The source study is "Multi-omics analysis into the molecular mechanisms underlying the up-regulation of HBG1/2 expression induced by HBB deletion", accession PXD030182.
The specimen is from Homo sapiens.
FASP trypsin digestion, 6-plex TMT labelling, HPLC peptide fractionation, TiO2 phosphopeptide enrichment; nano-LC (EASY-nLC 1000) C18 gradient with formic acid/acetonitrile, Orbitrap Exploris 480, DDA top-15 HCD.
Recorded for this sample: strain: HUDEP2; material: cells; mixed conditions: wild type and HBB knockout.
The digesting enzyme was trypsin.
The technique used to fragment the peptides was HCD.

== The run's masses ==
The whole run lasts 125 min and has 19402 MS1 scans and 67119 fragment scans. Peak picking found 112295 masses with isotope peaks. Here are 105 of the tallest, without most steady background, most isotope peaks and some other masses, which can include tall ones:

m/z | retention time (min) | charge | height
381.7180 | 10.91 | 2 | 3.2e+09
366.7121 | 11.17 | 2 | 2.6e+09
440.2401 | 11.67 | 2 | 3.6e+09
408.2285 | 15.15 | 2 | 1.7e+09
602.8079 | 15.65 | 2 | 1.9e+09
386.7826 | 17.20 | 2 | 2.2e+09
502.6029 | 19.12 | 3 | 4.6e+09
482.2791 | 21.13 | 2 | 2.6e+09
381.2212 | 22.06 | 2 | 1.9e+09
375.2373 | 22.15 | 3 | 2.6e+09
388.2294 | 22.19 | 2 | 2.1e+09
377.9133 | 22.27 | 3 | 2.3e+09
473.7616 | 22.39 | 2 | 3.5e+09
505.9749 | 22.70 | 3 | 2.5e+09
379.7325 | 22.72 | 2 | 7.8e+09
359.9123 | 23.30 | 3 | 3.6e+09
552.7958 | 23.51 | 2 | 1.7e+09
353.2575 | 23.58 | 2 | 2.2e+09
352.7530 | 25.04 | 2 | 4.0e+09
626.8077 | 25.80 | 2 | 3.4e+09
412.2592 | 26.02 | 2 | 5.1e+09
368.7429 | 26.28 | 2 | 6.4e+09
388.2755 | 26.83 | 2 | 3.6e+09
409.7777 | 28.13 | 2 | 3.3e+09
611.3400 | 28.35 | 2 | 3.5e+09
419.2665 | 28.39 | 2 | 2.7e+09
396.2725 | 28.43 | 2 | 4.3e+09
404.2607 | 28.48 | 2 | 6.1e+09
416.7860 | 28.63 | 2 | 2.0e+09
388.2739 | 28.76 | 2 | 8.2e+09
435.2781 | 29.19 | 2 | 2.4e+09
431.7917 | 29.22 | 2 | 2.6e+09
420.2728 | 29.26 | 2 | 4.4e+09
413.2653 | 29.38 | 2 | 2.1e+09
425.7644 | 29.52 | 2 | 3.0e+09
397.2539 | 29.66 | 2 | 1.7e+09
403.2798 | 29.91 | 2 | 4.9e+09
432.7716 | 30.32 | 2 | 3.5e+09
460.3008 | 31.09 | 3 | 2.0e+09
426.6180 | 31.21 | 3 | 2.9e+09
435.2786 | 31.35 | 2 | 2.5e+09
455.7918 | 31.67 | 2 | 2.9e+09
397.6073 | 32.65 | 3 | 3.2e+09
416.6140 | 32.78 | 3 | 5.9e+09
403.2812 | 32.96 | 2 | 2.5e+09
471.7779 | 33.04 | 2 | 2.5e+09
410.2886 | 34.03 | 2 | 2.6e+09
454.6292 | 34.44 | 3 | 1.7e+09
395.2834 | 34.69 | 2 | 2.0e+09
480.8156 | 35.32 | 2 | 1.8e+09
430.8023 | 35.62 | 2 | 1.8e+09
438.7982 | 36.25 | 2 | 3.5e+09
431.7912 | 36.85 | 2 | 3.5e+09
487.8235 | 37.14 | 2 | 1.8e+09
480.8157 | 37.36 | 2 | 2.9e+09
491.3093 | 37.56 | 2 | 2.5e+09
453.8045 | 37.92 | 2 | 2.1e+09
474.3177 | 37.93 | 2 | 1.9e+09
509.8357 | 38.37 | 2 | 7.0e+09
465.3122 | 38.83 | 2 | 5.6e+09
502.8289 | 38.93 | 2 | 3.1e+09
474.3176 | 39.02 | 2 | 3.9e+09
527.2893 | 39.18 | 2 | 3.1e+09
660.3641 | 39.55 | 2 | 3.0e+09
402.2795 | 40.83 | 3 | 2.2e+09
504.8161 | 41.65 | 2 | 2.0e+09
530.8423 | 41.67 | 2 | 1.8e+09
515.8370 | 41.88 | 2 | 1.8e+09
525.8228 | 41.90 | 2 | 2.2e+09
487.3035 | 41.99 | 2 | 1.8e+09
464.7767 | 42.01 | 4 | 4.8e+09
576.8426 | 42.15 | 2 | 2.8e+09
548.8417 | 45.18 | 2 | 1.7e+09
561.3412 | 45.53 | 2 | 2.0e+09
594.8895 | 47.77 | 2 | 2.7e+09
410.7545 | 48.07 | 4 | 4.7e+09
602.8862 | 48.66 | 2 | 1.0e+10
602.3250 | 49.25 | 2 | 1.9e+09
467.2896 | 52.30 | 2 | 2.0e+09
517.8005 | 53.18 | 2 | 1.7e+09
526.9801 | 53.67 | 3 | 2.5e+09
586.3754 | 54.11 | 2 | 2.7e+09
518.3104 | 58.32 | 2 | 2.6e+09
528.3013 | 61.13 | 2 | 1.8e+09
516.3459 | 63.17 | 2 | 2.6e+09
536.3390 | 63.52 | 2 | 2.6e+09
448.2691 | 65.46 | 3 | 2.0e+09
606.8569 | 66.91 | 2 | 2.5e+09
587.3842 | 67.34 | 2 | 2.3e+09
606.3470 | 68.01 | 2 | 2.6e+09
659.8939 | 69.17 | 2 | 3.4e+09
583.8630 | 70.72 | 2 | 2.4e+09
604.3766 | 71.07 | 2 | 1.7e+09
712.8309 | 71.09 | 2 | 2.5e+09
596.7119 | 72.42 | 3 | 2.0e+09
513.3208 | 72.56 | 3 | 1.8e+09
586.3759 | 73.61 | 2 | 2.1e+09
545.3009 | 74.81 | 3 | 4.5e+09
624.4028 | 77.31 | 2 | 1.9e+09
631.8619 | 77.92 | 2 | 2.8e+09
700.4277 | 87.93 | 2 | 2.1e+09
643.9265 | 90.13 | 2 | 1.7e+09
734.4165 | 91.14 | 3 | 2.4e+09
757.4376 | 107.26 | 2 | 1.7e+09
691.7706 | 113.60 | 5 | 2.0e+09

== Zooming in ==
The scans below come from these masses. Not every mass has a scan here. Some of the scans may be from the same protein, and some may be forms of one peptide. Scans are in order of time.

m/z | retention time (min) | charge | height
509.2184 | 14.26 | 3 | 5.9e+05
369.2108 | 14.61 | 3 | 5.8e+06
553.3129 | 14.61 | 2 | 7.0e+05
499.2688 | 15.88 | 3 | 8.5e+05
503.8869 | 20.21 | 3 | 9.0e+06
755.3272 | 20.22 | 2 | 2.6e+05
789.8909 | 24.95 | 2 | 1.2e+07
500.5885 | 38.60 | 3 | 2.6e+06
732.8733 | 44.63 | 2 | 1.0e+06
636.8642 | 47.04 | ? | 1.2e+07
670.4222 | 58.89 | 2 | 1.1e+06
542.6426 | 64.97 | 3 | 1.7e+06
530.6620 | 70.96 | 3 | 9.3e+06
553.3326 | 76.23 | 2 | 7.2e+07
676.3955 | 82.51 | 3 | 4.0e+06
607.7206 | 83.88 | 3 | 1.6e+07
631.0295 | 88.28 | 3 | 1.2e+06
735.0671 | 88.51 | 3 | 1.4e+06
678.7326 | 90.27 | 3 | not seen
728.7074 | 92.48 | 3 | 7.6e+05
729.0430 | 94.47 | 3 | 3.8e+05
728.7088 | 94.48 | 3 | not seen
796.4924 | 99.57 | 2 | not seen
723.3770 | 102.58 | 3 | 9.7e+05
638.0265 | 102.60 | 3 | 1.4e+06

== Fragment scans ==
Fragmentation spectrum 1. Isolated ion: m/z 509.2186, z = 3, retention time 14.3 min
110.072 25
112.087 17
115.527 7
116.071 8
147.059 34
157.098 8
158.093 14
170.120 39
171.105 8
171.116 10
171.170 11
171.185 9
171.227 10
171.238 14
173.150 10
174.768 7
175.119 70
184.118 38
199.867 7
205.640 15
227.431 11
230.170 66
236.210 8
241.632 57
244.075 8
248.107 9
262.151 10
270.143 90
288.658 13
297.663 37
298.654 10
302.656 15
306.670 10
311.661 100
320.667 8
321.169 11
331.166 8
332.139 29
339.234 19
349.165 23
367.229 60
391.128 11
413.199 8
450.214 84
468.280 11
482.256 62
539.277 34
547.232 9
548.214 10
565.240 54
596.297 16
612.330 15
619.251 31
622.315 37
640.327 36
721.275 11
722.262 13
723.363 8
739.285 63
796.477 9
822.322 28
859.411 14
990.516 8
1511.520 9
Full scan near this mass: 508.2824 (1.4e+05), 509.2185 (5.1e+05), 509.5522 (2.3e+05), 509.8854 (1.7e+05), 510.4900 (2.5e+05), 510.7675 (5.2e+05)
Annotation:
y_1 175.12
y_2 349.17
y_3 450.21
y_4 565.24
y_5 739.29
b_1 367.23
b_1^2+ 184.12
b_2 482.26
b_2^2+ 241.63
b_3 539.28
b_3^2+ 270.14
b_4 640.33
b_4^2+ 320.67
y_1-NH3 158.09
y_2-NH3 332.14
y_4-H2O 547.23
y_4-NH3 548.21
y_5-H2O 721.28
y_5-NH3 722.26
y_6-CH4SO 822.32
b_4-H2O 622.32
b_4-H2O^2+ 311.66
b_5-CH4SO 723.36
a_1 339.23
a_4 612.33
int(C[+71.0371]DT) 391.13
H immonium 110.07
R-NH3 immonium 112.09
whole tag 230.17
ID: [+229.1629]-HDGTM[+15.9949]C[+71.0371]DTC[+71.0371]R (very likely)

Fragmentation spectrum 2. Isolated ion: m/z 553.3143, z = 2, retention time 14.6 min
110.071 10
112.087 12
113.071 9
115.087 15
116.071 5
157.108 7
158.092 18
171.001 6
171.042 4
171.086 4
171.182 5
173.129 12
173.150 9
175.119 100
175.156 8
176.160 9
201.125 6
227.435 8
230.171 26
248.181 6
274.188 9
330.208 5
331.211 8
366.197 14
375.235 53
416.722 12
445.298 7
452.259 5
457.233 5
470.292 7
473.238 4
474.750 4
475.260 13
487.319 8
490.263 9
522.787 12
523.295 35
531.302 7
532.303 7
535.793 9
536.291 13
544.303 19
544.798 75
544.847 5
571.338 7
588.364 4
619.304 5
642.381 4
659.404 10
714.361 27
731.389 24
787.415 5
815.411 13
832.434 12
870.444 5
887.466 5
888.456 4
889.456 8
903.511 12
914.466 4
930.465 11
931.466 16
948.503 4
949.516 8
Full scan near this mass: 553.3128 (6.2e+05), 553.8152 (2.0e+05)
Annotation:
y_1 175.12
y_2 274.19
y_3 375.24
y_4 490.26
y_5 619.30
b_2 487.32
b_4 731.39
b_4^2+ 366.20
b_5 832.43
b_5^2+ 416.72
y_1-H2O 157.11
y_1-NH3 158.09
y_4-NH3 473.24
b_2-NH3 470.29
b_4-NH3 714.36
b_5-NH3 815.41
a_3 588.36
parent-H2O^2+ 544.30
parent-NH3^2+ 544.80
int(TV-CO) 173.13
int(TV) 201.13
R-NH3 immonium 112.09
whole tag 230.17
ID: (+229.16)-TREDTVR (very likely)

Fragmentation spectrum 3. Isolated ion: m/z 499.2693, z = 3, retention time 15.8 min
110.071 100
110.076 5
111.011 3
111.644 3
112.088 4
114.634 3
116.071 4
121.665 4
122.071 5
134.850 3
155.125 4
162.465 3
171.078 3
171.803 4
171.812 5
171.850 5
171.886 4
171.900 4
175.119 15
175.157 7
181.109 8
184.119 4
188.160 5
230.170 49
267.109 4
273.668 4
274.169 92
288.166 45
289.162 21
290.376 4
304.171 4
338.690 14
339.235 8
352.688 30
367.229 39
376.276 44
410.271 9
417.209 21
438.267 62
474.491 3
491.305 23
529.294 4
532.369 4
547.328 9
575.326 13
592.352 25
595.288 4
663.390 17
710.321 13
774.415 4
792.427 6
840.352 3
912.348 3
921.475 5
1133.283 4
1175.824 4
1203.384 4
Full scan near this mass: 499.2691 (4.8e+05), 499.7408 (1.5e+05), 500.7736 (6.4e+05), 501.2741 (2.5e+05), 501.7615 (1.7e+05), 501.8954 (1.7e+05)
Annotation:
y_1 376.28
y_2 491.31
y_3 592.35
y_4 663.39
y_5 792.43
y_6 921.48
b_1 367.23
b_1^2+ 184.12
b_2 438.27
b_3 575.33
b_3^2+ 288.17
b_4^2+ 352.69
b_5^2+ 417.21
y_5-H2O 774.42
a_1 339.24
a_2 410.27
a_3 547.33
int(HE) 267.11
H immonium 110.07
whole tag 230.17
ID: (+229.16)-HAHEEATDK(+229.16) (near certain)

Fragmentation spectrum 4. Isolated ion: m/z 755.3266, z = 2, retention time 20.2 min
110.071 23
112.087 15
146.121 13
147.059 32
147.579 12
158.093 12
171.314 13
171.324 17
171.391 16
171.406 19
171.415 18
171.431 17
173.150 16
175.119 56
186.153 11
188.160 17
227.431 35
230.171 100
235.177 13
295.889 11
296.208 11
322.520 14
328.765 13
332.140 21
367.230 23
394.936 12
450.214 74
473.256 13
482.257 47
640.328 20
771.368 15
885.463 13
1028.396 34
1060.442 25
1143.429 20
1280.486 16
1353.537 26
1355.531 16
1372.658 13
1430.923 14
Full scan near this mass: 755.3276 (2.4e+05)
Relative to scan 1, this peptide measures about 16.00 Da lighter. The peaks in common include that scan's b_1, b_2, b_4, y_1 and y_3.
Annotation:
y_1 175.12
y_3 450.21
y_8 1028.40
y_9 1143.43
b_1 367.23
b_2 482.26
b_4 640.33
b_5 771.37
b_7 1060.44
y_1-NH3 158.09
y_2-NH3 332.14
H immonium 110.07
R-NH3 immonium 112.09
whole tag 230.17
ID: [+229.1629]-HDGTMC[+71.0371]DTC[+71.0371]R (very likely)

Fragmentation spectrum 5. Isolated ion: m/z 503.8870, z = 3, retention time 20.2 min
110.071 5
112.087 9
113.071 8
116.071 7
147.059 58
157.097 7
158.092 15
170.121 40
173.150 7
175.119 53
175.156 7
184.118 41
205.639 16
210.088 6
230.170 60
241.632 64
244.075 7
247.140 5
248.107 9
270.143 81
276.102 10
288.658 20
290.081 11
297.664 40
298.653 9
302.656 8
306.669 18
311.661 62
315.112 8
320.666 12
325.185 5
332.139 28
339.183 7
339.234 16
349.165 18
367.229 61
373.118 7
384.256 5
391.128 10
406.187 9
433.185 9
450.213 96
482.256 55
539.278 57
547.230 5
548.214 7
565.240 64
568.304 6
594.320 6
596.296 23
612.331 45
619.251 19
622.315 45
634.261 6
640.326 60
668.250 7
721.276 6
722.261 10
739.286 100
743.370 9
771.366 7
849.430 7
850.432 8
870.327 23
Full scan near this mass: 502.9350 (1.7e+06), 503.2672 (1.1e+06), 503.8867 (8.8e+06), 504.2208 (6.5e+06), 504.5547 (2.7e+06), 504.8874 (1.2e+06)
Same neutral mass as scan 4, at another charge and at about the same time. The peaks in common include scan 4's b_1, b_2, b_4, b_5, y_1 and y_3.
Annotation:
y_1 175.12
y_2 349.17
y_3 450.21
y_4 565.24
y_5 739.29
y_6 870.33
b_1 367.23
b_1^2+ 184.12
b_2 482.26
b_2^2+ 241.63
b_3 539.28
b_3^2+ 270.14
b_4 640.33
b_4^2+ 320.67
b_5 771.37
y_1-NH3 158.09
y_2-NH3 332.14
y_3-NH3 433.19
y_4-H2O 547.23
y_4-NH3 548.21
y_5-H2O 721.28
y_5-NH3 722.26
b_4-H2O 622.32
b_4-H2O^2+ 311.66
a_1 339.23
a_4 612.33
a_5 743.37
int(TC[+71.0371]-CO) 248.11
int(TC[+71.0371]) 276.10
int(C[+71.0371]D) 290.08
int(C[+71.0371]DT-H2O) 373.12
int(C[+71.0371]DT) 391.13
H immonium 110.07
R-NH3 immonium 112.09
whole tag 230.17
ID: [+229.1629]-HDGTMC[+71.0371]DTC[+71.0371]R (very likely)

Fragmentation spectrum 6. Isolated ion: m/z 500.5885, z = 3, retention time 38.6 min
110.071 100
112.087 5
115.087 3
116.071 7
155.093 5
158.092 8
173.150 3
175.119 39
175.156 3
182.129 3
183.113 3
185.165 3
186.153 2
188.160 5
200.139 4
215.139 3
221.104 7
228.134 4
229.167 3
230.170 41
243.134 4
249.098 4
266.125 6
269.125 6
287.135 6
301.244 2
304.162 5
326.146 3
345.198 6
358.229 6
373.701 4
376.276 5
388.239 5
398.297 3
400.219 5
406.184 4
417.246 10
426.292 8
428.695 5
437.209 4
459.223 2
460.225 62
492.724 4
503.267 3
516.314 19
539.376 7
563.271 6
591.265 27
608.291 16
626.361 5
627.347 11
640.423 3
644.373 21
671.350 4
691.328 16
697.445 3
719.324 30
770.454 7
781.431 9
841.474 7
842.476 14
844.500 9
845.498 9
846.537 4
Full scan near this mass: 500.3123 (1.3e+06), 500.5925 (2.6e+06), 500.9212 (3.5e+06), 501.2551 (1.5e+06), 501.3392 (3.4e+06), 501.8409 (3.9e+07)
Annotation:
y_1 175.12
y_2 304.16
y_3 417.25
y_4 516.31
y_5 644.37
y_6 781.43
b_1 345.20
b_2 460.23
b_3 591.27
b_4 719.32
b_5^2+ 428.70
b_6^2+ 492.72
y_1-NH3 158.09
y_2-NH3 287.14
y_3-NH3 400.22
y_5-H2O 626.36
y_5-NH3 627.35
a_3 563.27
a_4 691.33
int(QV-CO) 200.14
int(LE-CO) 215.14
int(QV) 228.13
int(LE) 243.13
int(QH) 266.13
H immonium 110.07
R-NH3 immonium 112.09
whole tag 230.17
ID: (+229.16)-DDMQHQVLER (near certain)

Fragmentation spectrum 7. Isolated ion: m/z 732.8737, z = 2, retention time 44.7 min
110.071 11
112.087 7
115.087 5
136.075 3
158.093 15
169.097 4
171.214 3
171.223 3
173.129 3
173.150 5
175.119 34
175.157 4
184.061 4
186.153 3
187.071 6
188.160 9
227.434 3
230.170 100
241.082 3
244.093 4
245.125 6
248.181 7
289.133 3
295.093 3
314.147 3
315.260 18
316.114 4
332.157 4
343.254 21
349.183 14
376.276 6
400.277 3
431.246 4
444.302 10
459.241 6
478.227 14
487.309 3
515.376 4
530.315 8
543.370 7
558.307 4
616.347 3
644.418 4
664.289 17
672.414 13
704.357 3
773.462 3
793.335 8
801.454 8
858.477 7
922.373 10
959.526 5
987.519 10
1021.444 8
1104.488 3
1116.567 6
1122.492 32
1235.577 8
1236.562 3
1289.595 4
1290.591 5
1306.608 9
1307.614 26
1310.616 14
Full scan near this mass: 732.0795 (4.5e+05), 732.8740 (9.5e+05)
Annotation:
y_1 175.12
y_3 349.18
y_4 478.23
y_6 664.29
y_7 793.34
y_8 922.37
y_9 1021.44
y_10 1122.49
b_1 343.25
b_2 444.30
b_3 543.37
b_4 672.41
b_5 801.45
b_6 858.48
b_7 987.52
b_8 1116.57
y_1-NH3 158.09
y_2-NH3 245.13
y_3-NH3 332.16
y_10-H2O 1104.49
a_1 315.26
a_3 515.38
a_4 644.42
a_5 773.46
a_7 959.53
int(EG) 187.07
int(EEG) 316.11
R-NH3 immonium 112.09
whole tag 230.17
ID: (+229.16)-ITVEEGEESSR (near certain)

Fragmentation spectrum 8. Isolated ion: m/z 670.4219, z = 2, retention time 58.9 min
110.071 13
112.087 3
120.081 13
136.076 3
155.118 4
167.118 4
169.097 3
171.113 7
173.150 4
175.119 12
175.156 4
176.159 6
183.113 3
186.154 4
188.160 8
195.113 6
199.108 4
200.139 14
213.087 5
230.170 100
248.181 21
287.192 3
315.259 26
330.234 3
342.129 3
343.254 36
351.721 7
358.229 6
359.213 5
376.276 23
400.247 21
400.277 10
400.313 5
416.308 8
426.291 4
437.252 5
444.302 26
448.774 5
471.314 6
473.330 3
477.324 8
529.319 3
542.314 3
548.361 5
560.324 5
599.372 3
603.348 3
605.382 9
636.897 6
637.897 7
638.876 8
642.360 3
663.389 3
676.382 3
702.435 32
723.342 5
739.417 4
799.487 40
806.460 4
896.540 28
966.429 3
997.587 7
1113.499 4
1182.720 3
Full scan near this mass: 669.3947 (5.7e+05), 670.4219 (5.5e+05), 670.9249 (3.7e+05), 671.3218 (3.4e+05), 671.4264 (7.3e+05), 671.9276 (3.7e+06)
Annotation:
y_1 376.28
y_2 477.32
y_3 548.36
y_4 605.38
y_5 702.44
y_5^2+ 351.72
y_6 799.49
y_6^2+ 400.25
y_7 896.54
y_7^2+ 448.77
y_8 997.59
b_1 343.25
b_2 444.30
b_2-H2O 426.29
a_1 315.26
a_2 416.31
int(PP-CO) 167.12
int(TP-CO) 171.11
int(PP) 195.11
int(TP) 199.11
whole tag 230.17
ID: (+229.16)-ITPPPGATK(+229.16) (near certain)

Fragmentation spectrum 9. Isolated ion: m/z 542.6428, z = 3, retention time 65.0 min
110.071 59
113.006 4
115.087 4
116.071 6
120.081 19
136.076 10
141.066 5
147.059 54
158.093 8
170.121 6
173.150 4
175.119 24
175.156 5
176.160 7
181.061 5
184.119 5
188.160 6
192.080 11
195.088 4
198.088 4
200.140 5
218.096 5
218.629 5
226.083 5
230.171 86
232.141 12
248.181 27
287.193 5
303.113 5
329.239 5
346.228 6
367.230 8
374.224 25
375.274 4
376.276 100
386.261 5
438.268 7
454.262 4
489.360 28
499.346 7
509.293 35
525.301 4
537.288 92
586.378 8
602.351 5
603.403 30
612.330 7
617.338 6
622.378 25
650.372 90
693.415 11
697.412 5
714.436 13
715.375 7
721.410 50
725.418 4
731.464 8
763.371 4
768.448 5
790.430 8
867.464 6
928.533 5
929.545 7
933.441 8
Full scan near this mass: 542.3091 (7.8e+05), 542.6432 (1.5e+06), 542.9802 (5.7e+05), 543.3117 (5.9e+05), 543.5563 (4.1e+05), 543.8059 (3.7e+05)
Annotation:
y_1 376.28
y_2 489.36
y_3 603.40
y_4 731.46
b_1 287.19
b_2 374.22
b_3 537.29
b_4 650.37
b_5 721.41
y_3-NH3 586.38
y_4-NH3 714.44
a_2 346.23
a_3 509.29
a_4 622.38
a_5 693.42
int(C[+71.0371]Q) 303.11
Y immonium 136.08
whole tag 230.17
ID: [+229.1629]-GSYLAC[+71.0371]QNIK[+229.1629] (very likely)

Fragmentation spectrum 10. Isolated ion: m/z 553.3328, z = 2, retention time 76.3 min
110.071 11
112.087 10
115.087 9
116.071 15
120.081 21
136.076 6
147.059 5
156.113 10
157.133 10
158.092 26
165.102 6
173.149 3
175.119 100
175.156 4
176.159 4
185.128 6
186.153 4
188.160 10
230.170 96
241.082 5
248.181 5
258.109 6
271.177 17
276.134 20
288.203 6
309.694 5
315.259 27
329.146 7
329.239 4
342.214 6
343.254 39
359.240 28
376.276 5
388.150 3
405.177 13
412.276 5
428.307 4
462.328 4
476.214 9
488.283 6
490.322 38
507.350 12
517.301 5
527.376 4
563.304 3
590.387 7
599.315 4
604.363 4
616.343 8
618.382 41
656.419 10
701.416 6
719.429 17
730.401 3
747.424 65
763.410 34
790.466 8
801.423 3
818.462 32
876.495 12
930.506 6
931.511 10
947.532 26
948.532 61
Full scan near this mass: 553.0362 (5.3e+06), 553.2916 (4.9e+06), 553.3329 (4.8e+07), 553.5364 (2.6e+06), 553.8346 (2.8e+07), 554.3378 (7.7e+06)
Annotation:
y_1 175.12
y_2 288.20
y_3 359.24
y_4 488.28
y_5 616.34
y_6 763.41
b_1 343.25
b_2 490.32
b_3 618.38
b_4 747.42
b_5 818.46
y_1-NH3 158.09
y_2-NH3 271.18
y_3-NH3 342.21
y_5-NH3 599.32
b_4-NH3 730.40
a_1 315.26
a_2 462.33
a_3 590.39
a_4 719.43
a_5 790.47
int(AL-CO) 157.13
int(AL) 185.13
int(QE) 258.11
int(FQ) 276.13
int(QEA) 329.15
int(FQE) 405.18
int(FQEA) 476.21
R-NH3 immonium 112.09
F immonium 120.08
whole tag 230.17
ID: (+229.16)-IFQEALR (near certain)

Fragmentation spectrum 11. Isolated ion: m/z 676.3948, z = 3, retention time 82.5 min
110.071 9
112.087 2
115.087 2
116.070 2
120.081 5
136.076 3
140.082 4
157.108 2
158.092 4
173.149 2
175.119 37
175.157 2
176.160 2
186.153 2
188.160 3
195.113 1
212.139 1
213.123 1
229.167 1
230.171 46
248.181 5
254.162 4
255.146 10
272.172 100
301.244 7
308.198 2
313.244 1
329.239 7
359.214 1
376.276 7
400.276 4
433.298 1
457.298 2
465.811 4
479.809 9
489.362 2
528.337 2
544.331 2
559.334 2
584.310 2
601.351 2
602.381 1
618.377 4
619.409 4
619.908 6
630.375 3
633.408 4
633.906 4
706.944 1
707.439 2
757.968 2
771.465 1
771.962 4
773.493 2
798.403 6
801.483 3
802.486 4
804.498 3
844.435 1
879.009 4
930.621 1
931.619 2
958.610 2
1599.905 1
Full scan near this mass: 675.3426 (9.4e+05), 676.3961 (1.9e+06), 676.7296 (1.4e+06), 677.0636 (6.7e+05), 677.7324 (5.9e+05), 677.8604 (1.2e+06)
Annotation:
y_1 175.12
y_2 272.17
b_1 329.24
b_2 400.28
b_3 457.30
b_4 544.33
b_5 601.35
b_6 958.61
b_6^2+ 479.81
b_7^2+ 528.34
b_9^2+ 633.41
b_10^2+ 706.94
b_11^2+ 771.47
y_1-H2O 157.11
y_1-NH3 158.09
y_2-H2O 254.16
y_2-NH3 255.15
a_1 301.24
a_6 930.62
int(PP) 195.11
int(PPI) 308.20
int(PPIFE) 584.31
R-NH3 immonium 112.09
F immonium 120.08
whole tag 230.17
b_9^2+ iso1 633.91
ID: (+229.16)-VAGSGK(+229.16)PPIFEVDPR (near certain)

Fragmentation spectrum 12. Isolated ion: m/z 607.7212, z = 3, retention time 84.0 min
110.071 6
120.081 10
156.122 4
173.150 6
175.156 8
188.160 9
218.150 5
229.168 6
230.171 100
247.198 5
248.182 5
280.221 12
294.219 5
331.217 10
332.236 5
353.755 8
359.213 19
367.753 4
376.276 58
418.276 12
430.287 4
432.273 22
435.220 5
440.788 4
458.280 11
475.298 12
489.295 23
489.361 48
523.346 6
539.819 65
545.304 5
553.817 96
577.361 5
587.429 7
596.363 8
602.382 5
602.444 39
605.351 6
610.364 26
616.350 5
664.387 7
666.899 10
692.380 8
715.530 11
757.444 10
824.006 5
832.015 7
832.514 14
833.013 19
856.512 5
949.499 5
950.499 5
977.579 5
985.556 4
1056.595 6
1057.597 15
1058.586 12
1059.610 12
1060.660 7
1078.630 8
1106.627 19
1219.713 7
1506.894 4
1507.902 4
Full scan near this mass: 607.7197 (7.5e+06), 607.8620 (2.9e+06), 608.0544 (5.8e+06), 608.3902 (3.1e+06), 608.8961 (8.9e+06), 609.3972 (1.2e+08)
Annotation:
y_1 376.28
y_2 489.36
y_3 602.44
y_4 715.53
b_1 587.43
b_1^2+ 294.22
b_2^2+ 367.75
b_3^2+ 432.27
b_4 977.58
b_4^2+ 489.30
b_5 1106.63
b_5^2+ 553.82
b_6 1219.71
b_6^2+ 610.36
b_7^2+ 666.90
b_5-NH3^2+ 545.30
a_5 1078.63
F immonium 120.08
whole tag 230.17
ID: (+229.16)-K(+229.16)FENEIILK(+229.16) (near certain)

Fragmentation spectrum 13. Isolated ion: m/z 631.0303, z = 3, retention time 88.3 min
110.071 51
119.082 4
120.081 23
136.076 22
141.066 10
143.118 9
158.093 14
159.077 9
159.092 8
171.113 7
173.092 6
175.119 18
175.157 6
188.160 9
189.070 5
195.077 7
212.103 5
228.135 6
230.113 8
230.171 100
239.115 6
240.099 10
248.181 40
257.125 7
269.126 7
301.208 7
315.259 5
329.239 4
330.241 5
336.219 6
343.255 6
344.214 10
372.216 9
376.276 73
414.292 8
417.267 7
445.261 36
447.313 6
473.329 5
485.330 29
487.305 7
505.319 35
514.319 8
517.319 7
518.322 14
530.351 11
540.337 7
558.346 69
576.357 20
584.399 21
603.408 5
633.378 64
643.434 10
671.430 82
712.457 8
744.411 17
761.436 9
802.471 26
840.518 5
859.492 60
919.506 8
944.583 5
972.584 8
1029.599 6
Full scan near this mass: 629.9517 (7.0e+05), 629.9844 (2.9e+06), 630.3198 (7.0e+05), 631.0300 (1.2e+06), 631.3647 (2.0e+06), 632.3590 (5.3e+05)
Annotation:
y_1 376.28
y_2 505.32
y_3 576.36
y_4 633.38
y_5 761.44
y_7 919.51
b_1 344.21
b_2 445.26
b_3 558.35
b_4 671.43
b_5 802.47
b_6 859.49
b_7 972.58
b_8 1029.60
y_2-H2O 487.31
y_5-NH3 744.41
y_5-H2O^2+ 372.22
b_3-H2O 540.34
a_2 417.27
a_3 530.35
a_4 643.43
a_7 944.58
int(GT-H2O) 141.07
int(GL-CO) 143.12
int(GT) 159.08
int(GL) 171.11
int(MG) 189.07
int(TQ-H2O) 212.10
int(GLG) 228.14
int(TQ) 230.11
int(QGA) 257.13
whole tag 230.17
ID: (+229.16)-NTLIMGLGTQGAEK(+229.16) (near certain)

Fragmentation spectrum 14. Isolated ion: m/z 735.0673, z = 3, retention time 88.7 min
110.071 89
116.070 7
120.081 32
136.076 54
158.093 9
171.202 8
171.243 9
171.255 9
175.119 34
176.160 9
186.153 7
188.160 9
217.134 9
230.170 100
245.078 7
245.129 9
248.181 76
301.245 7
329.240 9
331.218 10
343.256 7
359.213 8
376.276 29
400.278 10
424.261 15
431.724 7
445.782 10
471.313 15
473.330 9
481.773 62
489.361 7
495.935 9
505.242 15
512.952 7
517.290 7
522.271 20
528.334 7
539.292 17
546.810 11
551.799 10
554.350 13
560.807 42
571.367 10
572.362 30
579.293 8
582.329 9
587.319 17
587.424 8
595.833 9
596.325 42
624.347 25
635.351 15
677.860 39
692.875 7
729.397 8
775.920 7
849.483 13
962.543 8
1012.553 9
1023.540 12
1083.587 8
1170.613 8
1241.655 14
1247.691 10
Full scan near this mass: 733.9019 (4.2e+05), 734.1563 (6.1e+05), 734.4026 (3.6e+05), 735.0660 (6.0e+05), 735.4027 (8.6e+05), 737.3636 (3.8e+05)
Annotation:
y_1 175.12
y_4 522.27
y_5 635.35
y_7 849.48
y_8 1012.55
y_9 1083.59
y_10 1170.61
y_11 1241.66
b_1 587.42
b_3^2+ 424.26
b_4 962.54
b_4^2+ 481.77
b_5^2+ 517.29
b_6^2+ 560.81
b_7^2+ 596.33
b_8^2+ 677.86
y_1-NH3 158.09
y_4-NH3 505.24
b_6-H2O^2+ 551.80
b_7-H2O^2+ 587.32
b_10-H2O^2+ 775.92
parent-NH3^3+ 729.40
int(ED) 245.08
Y immonium 136.08
whole tag 230.17
ID: (+229.16)-K(+229.16)MEDASAYLTLPSYR (near certain)

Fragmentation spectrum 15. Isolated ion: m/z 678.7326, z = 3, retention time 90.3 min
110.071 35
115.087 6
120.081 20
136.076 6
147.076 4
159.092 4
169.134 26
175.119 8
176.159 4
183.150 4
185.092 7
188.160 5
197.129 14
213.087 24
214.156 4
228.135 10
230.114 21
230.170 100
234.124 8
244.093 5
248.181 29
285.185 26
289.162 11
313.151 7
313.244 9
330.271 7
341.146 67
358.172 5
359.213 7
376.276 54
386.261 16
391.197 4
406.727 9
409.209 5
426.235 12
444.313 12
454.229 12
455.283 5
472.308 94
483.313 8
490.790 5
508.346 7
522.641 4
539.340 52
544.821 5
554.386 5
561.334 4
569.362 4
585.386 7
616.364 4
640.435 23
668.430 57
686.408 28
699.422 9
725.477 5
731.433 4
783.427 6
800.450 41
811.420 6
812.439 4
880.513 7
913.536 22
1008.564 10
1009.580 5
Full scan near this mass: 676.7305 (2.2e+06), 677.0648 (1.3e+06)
Annotation:
y_1 376.28
y_2 539.34
y_3 686.41
y_4 800.45
y_5 913.54
b_2 472.31
b_3 569.36
b_3^2+ 285.19
b_4 668.43
b_6 880.51
b_7 1008.56
b_8^2+ 561.33
y_4-NH3 783.43
b_2-NH3 455.28
a_2 444.31
a_4 640.44
int(PV-CO) 169.13
int(PD-CO) 185.09
int(PV) 197.13
int(PD) 213.09
int(IN) 228.14
int(DQ) 244.09
int(PDQ) 341.15
int(PVPD) 409.21
int(PDQI) 454.23
int(K(+229.16)PV) 554.39
F immonium 120.08
Y immonium 136.08
whole tag 230.17
ID: NK(+229.16)PVPDQIINFYK(+229.16) (near certain)

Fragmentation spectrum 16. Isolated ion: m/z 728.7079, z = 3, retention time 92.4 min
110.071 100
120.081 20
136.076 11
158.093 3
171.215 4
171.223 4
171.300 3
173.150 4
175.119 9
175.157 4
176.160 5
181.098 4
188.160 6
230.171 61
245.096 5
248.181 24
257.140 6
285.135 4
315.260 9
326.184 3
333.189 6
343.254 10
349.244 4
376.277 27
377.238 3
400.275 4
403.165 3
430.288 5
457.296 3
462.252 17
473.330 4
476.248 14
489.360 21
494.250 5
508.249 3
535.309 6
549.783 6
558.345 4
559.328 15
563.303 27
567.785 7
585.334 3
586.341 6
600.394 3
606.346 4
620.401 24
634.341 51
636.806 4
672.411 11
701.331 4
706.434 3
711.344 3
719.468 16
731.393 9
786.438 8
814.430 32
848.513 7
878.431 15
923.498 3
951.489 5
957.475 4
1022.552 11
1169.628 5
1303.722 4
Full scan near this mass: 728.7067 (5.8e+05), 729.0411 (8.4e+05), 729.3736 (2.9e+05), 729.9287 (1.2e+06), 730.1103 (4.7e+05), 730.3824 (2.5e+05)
Annotation:
y_1 376.28
y_2 489.36
y_3 620.40
y_4 719.47
y_5 848.51
y_6 1022.55
y_7 1169.63
b_1 377.24
b_3 563.30
b_4 634.34
b_5 731.39
b_6 878.43
b_7^2+ 508.25
b_6-CH4SO 814.43
b_7-CH4SO 951.49
a_1 349.24
a_3 535.31
a_4 606.35
int(PM[+15.9949]) 245.10
int(HF-CO) 257.14
int(HF) 285.14
int(C[+71.0371]EV) 403.17
H immonium 110.07
F immonium 120.08
whole tag 230.17
ID: [+229.1629]-FGEAPM[+15.9949]HFC[+71.0371]EVMLK[+229.1629] (very likely)

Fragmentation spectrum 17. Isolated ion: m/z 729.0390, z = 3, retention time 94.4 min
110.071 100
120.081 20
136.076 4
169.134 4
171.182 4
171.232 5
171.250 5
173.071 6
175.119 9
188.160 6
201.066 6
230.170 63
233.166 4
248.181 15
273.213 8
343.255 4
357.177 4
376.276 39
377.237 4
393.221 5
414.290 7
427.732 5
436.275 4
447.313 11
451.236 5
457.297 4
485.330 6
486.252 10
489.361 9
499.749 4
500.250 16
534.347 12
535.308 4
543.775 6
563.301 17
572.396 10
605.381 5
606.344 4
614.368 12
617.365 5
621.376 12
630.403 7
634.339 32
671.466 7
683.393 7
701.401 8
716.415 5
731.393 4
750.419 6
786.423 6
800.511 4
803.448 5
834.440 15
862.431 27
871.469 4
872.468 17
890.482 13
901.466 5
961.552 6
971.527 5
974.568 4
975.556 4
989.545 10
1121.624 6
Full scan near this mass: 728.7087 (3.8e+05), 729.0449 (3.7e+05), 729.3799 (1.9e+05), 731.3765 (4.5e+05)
Annotation:
y_1 376.28
y_2 489.36
b_1 377.24
b_3 563.30
b_4 634.34
b_5 731.39
b_6 862.43
b_7^2+ 500.25
y_3-CH4SO 572.40
y_4-CH4SO 671.47
y_5-CH4SO 800.51
y_7-CH4SO 1121.62
a_3 535.31
a_4 606.34
a_6 834.44
H immonium 110.07
F immonium 120.08
whole tag 230.17
ID: [+229.1629]-FGEAPMHFC[+71.0371]EVM[+15.9949]LK[+229.1629] picked at isotope +1 (likely)

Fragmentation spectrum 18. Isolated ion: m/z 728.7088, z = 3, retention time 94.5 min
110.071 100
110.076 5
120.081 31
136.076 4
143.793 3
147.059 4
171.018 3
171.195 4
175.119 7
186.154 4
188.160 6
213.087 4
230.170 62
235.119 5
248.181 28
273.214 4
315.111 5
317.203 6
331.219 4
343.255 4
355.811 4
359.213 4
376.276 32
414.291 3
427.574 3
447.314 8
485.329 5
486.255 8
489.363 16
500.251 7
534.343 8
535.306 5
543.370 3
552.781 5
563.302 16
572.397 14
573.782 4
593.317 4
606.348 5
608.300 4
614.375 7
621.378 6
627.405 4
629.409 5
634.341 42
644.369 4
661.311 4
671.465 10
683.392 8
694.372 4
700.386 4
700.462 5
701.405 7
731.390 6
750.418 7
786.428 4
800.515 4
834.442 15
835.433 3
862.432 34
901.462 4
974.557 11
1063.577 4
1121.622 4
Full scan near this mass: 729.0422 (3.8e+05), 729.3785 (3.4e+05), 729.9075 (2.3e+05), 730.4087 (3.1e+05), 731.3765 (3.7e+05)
The same precursor as scan 16, but 2 min later. A modification may sit on another residue here, which would move the fragments between the two sites. Recurring here: scan 16's b_3, b_4, b_5, y_1 and y_2.
Annotation:
y_1 376.28
y_2 489.36
y_7^2+ 593.32
b_3 563.30
b_4 634.34
b_5 731.39
b_6 862.43
b_7^2+ 500.25
b_8^2+ 573.78
y_3-CH4SO 572.40
y_4-CH4SO 671.47
y_6-CH4SO 974.56
y_7-CH4SO 1121.62
a_3 535.31
a_4 606.35
a_6 834.44
H immonium 110.07
F immonium 120.08
whole tag 230.17
ID: [+229.1629]-FGEAPMHFC[+71.0371]EVM[+15.9949]LK[+229.1629] (very likely)

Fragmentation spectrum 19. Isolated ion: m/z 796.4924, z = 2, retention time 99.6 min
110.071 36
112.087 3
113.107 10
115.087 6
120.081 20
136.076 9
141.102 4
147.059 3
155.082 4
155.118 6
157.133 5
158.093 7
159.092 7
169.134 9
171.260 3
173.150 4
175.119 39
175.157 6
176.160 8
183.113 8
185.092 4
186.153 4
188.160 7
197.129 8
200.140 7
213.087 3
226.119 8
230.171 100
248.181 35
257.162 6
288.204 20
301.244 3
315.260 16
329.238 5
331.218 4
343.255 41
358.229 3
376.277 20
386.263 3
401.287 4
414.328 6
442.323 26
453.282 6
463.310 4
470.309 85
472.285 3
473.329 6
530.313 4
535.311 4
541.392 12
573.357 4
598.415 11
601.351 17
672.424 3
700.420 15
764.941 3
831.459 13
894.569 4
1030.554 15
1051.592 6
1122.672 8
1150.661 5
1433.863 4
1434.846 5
Annotation:
y_1 175.12
y_4 470.31
y_10 1051.59
y_11 1150.66
b_1 343.26
b_2 442.32
b_3 541.39
b_4 598.42
b_7 894.57
b_9 1122.67
y_1-NH3 158.09
y_2-NH3 257.16
y_4-NH3 453.28
a_1 315.26
a_2 414.33
R-NH3 immonium 112.09
whole tag 230.17
ID: (+229.16)-LVVGPQALDPVVR (near certain)

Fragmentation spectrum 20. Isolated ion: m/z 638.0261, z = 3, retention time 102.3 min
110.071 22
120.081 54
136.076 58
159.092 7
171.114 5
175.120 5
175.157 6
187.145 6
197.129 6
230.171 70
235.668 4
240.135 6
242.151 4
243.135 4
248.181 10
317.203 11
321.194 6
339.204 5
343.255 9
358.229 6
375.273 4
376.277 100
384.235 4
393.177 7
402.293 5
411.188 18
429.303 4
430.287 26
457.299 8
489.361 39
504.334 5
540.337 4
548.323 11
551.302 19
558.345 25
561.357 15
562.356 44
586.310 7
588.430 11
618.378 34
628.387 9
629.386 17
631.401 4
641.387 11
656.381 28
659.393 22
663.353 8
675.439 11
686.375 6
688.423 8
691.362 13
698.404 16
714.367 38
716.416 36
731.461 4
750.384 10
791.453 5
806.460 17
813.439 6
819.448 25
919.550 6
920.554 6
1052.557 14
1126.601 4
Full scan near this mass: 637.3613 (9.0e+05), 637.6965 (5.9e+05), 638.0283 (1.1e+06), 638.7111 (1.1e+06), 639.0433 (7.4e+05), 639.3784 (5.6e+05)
Annotation:
y_1 376.28
y_3 548.32
y_4 663.35
y_5 750.38
b_1 343.26
b_2 430.29
b_3 558.35
b_4 659.39
b_5 806.46
b_6 919.55
b_3-H2O 540.34
b_4-H2O 641.39
a_2 402.29
a_4 631.40
F immonium 120.08
whole tag 230.17
b_6 iso1 920.55
ID: (+229.16)-LSQTFLQLSDGDK(+229.16) picked at isotope +2 (very likely); else (+229.16)-LSQTFLQ(+0.98)LSDGDK(+229.16) picked at isotope +1 (long shot)
The extra dalton could be deamidation or an isotope peak.

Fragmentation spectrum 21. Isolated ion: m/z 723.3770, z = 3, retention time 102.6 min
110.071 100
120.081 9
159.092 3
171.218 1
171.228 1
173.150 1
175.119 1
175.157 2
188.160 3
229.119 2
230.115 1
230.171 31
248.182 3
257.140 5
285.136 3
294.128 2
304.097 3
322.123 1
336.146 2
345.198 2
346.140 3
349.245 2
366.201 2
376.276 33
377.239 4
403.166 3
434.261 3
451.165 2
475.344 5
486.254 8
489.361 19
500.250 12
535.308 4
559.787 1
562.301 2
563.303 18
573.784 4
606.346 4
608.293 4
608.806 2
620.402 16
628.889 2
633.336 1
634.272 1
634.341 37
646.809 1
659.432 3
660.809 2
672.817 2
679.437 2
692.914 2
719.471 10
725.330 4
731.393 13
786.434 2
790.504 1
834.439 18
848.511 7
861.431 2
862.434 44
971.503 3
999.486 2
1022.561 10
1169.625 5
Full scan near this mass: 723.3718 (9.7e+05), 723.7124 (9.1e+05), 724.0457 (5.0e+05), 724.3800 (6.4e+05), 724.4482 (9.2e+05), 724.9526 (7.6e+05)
Relative to scan 16, this peptide measures about 15.99 Da lighter. Shared peaks include that scan's b_5, y_1, y_2, y_3, y_4, y_5, y_6 and y_7. Moved by the same mass, divided by the ion's charge: that scan's b_6 to 862.43, b_7^2+ to 500.25.
Annotation:
y_1 376.28
y_2 489.36
y_3 620.40
y_4 719.47
y_5 848.51
y_6 1022.56
y_7 1169.63
b_1 377.24
b_2 434.26
b_3 563.30
b_4 634.34
b_5 731.39
b_6 862.43
b_7 999.49
b_7^2+ 500.25
b_8^2+ 573.78
b_9^2+ 660.81
b_10^2+ 725.33
a_1 349.25
a_3 535.31
a_4 606.35
a_6 834.44
a_7 971.50
int(EV) 229.12
int(HF-CO) 257.14
int(HF) 285.14
int(FC[+71.0371]-CO) 294.13
int(C[+71.0371]E) 304.10
int(FC[+71.0371]) 322.12
int(C[+71.0371]EV) 403.17
int(FC[+71.0371]E) 451.17
H immonium 110.07
F immonium 120.08
whole tag 230.17
ID: [+229.1629]-FGEAPMHFC[+71.0371]EVMLK[+229.1629] (very likely)

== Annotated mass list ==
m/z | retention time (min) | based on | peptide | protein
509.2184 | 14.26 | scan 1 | [+229.1629]-HDGTM[+15.9949]C[+71.0371]DTC[+71.0371]R | MIB1
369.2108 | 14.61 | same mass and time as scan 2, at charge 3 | (+229.16)-TREDTVR | ANAPC2 (or a close relative)
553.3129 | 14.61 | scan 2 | (+229.16)-TREDTVR | ANAPC2 (or a close relative)
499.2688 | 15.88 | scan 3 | (+229.16)-HAHEEATDK(+229.16) | DOCK2
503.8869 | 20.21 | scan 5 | [+229.1629]-HDGTMC[+71.0371]DTC[+71.0371]R | MIB1
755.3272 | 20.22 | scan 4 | [+229.1629]-HDGTMC[+71.0371]DTC[+71.0371]R | MIB1
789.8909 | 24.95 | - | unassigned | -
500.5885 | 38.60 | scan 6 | (+229.16)-DDMQHQVLER | DOCK2
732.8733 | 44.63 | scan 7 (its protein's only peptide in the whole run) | (+229.16)-ITVEEGEESSR | RNF6 (rests on one peptide)
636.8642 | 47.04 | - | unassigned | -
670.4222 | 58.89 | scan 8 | (+229.16)-ITPPPGATK(+229.16) | MTHFSD
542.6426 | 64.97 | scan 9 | [+229.1629]-GSYLAC[+71.0371]QNIK[+229.1629] | MTHFSD
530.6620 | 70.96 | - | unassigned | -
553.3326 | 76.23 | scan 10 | (+229.16)-IFQEALR | HDHD3
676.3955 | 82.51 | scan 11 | (+229.16)-VAGSGK(+229.16)PPIFEVDPR | TRAF7
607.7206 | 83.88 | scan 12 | (+229.16)-K(+229.16)FENEIILK(+229.16) | DOCK2
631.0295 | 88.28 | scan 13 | (+229.16)-NTLIMGLGTQGAEK(+229.16) | MIB1
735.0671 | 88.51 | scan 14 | (+229.16)-K(+229.16)MEDASAYLTLPSYR | DOCK2
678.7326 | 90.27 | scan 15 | NK(+229.16)PVPDQIINFYK(+229.16) | DOCK2
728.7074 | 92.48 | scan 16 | [+229.1629]-FGEAPM[+15.9949]HFC[+71.0371]EVMLK[+229.1629] | ANAPC2
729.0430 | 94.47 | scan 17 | [+229.1629]-FGEAPMHFC[+71.0371]EVM[+15.9949]LK[+229.1629] picked at isotope +1 (uncertain) | ANAPC2, if the peptide is right
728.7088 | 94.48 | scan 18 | [+229.1629]-FGEAPMHFC[+71.0371]EVM[+15.9949]LK[+229.1629] | ANAPC2
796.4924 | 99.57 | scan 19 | (+229.16)-LVVGPQALDPVVR | HDHD3
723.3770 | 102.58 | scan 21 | [+229.1629]-FGEAPMHFC[+71.0371]EVMLK[+229.1629] | ANAPC2
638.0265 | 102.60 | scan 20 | (+229.16)-LSQTFLQLSDGDK(+229.16) picked at isotope +2 | DOCK2

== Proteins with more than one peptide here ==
- Scans 1, 4, 5 and 13: 2 peptides of E3 ubiquitin-protein ligase MIB1 (MIB1, Q86YT6). These scans cover residues 80-89 and 736-749 of its 1006 residues.
- Scans 2, 16, 18 and 21: 2 peptides of Anaphase-promoting complex subunit 2 (ANAPC2, Q9UJX6). These scans cover residues 430-436 and 549-562 of its 822 residues. 1 of the peptides could also come from a close relative. Scan 17 may belong here too.
- Scans 3, 6, 12, 14, 15 and 20: 6 peptides of Dedicator of cytokinesis protein 2 (DOCK2, Q92608). These scans cover residues 185-193, 558-572, 873-882, 1127-1135, 1423-1435 and 1783-1795 of its 1830 residues.
- Scans 8 and 9: 2 peptides of Methenyltetrahydrofolate synthase domain-containing protein (MTHFSD, Q2M296). These scans cover residues 42-51 and 99-107 of its 383 residues.
- Scans 10 and 19: 2 peptides of Haloacid dehalogenase-like hydrolase domain-containing protein 3 (HDHD3, Q9BSH5). These scans cover residues 172-178 and 210-222 of its 251 residues.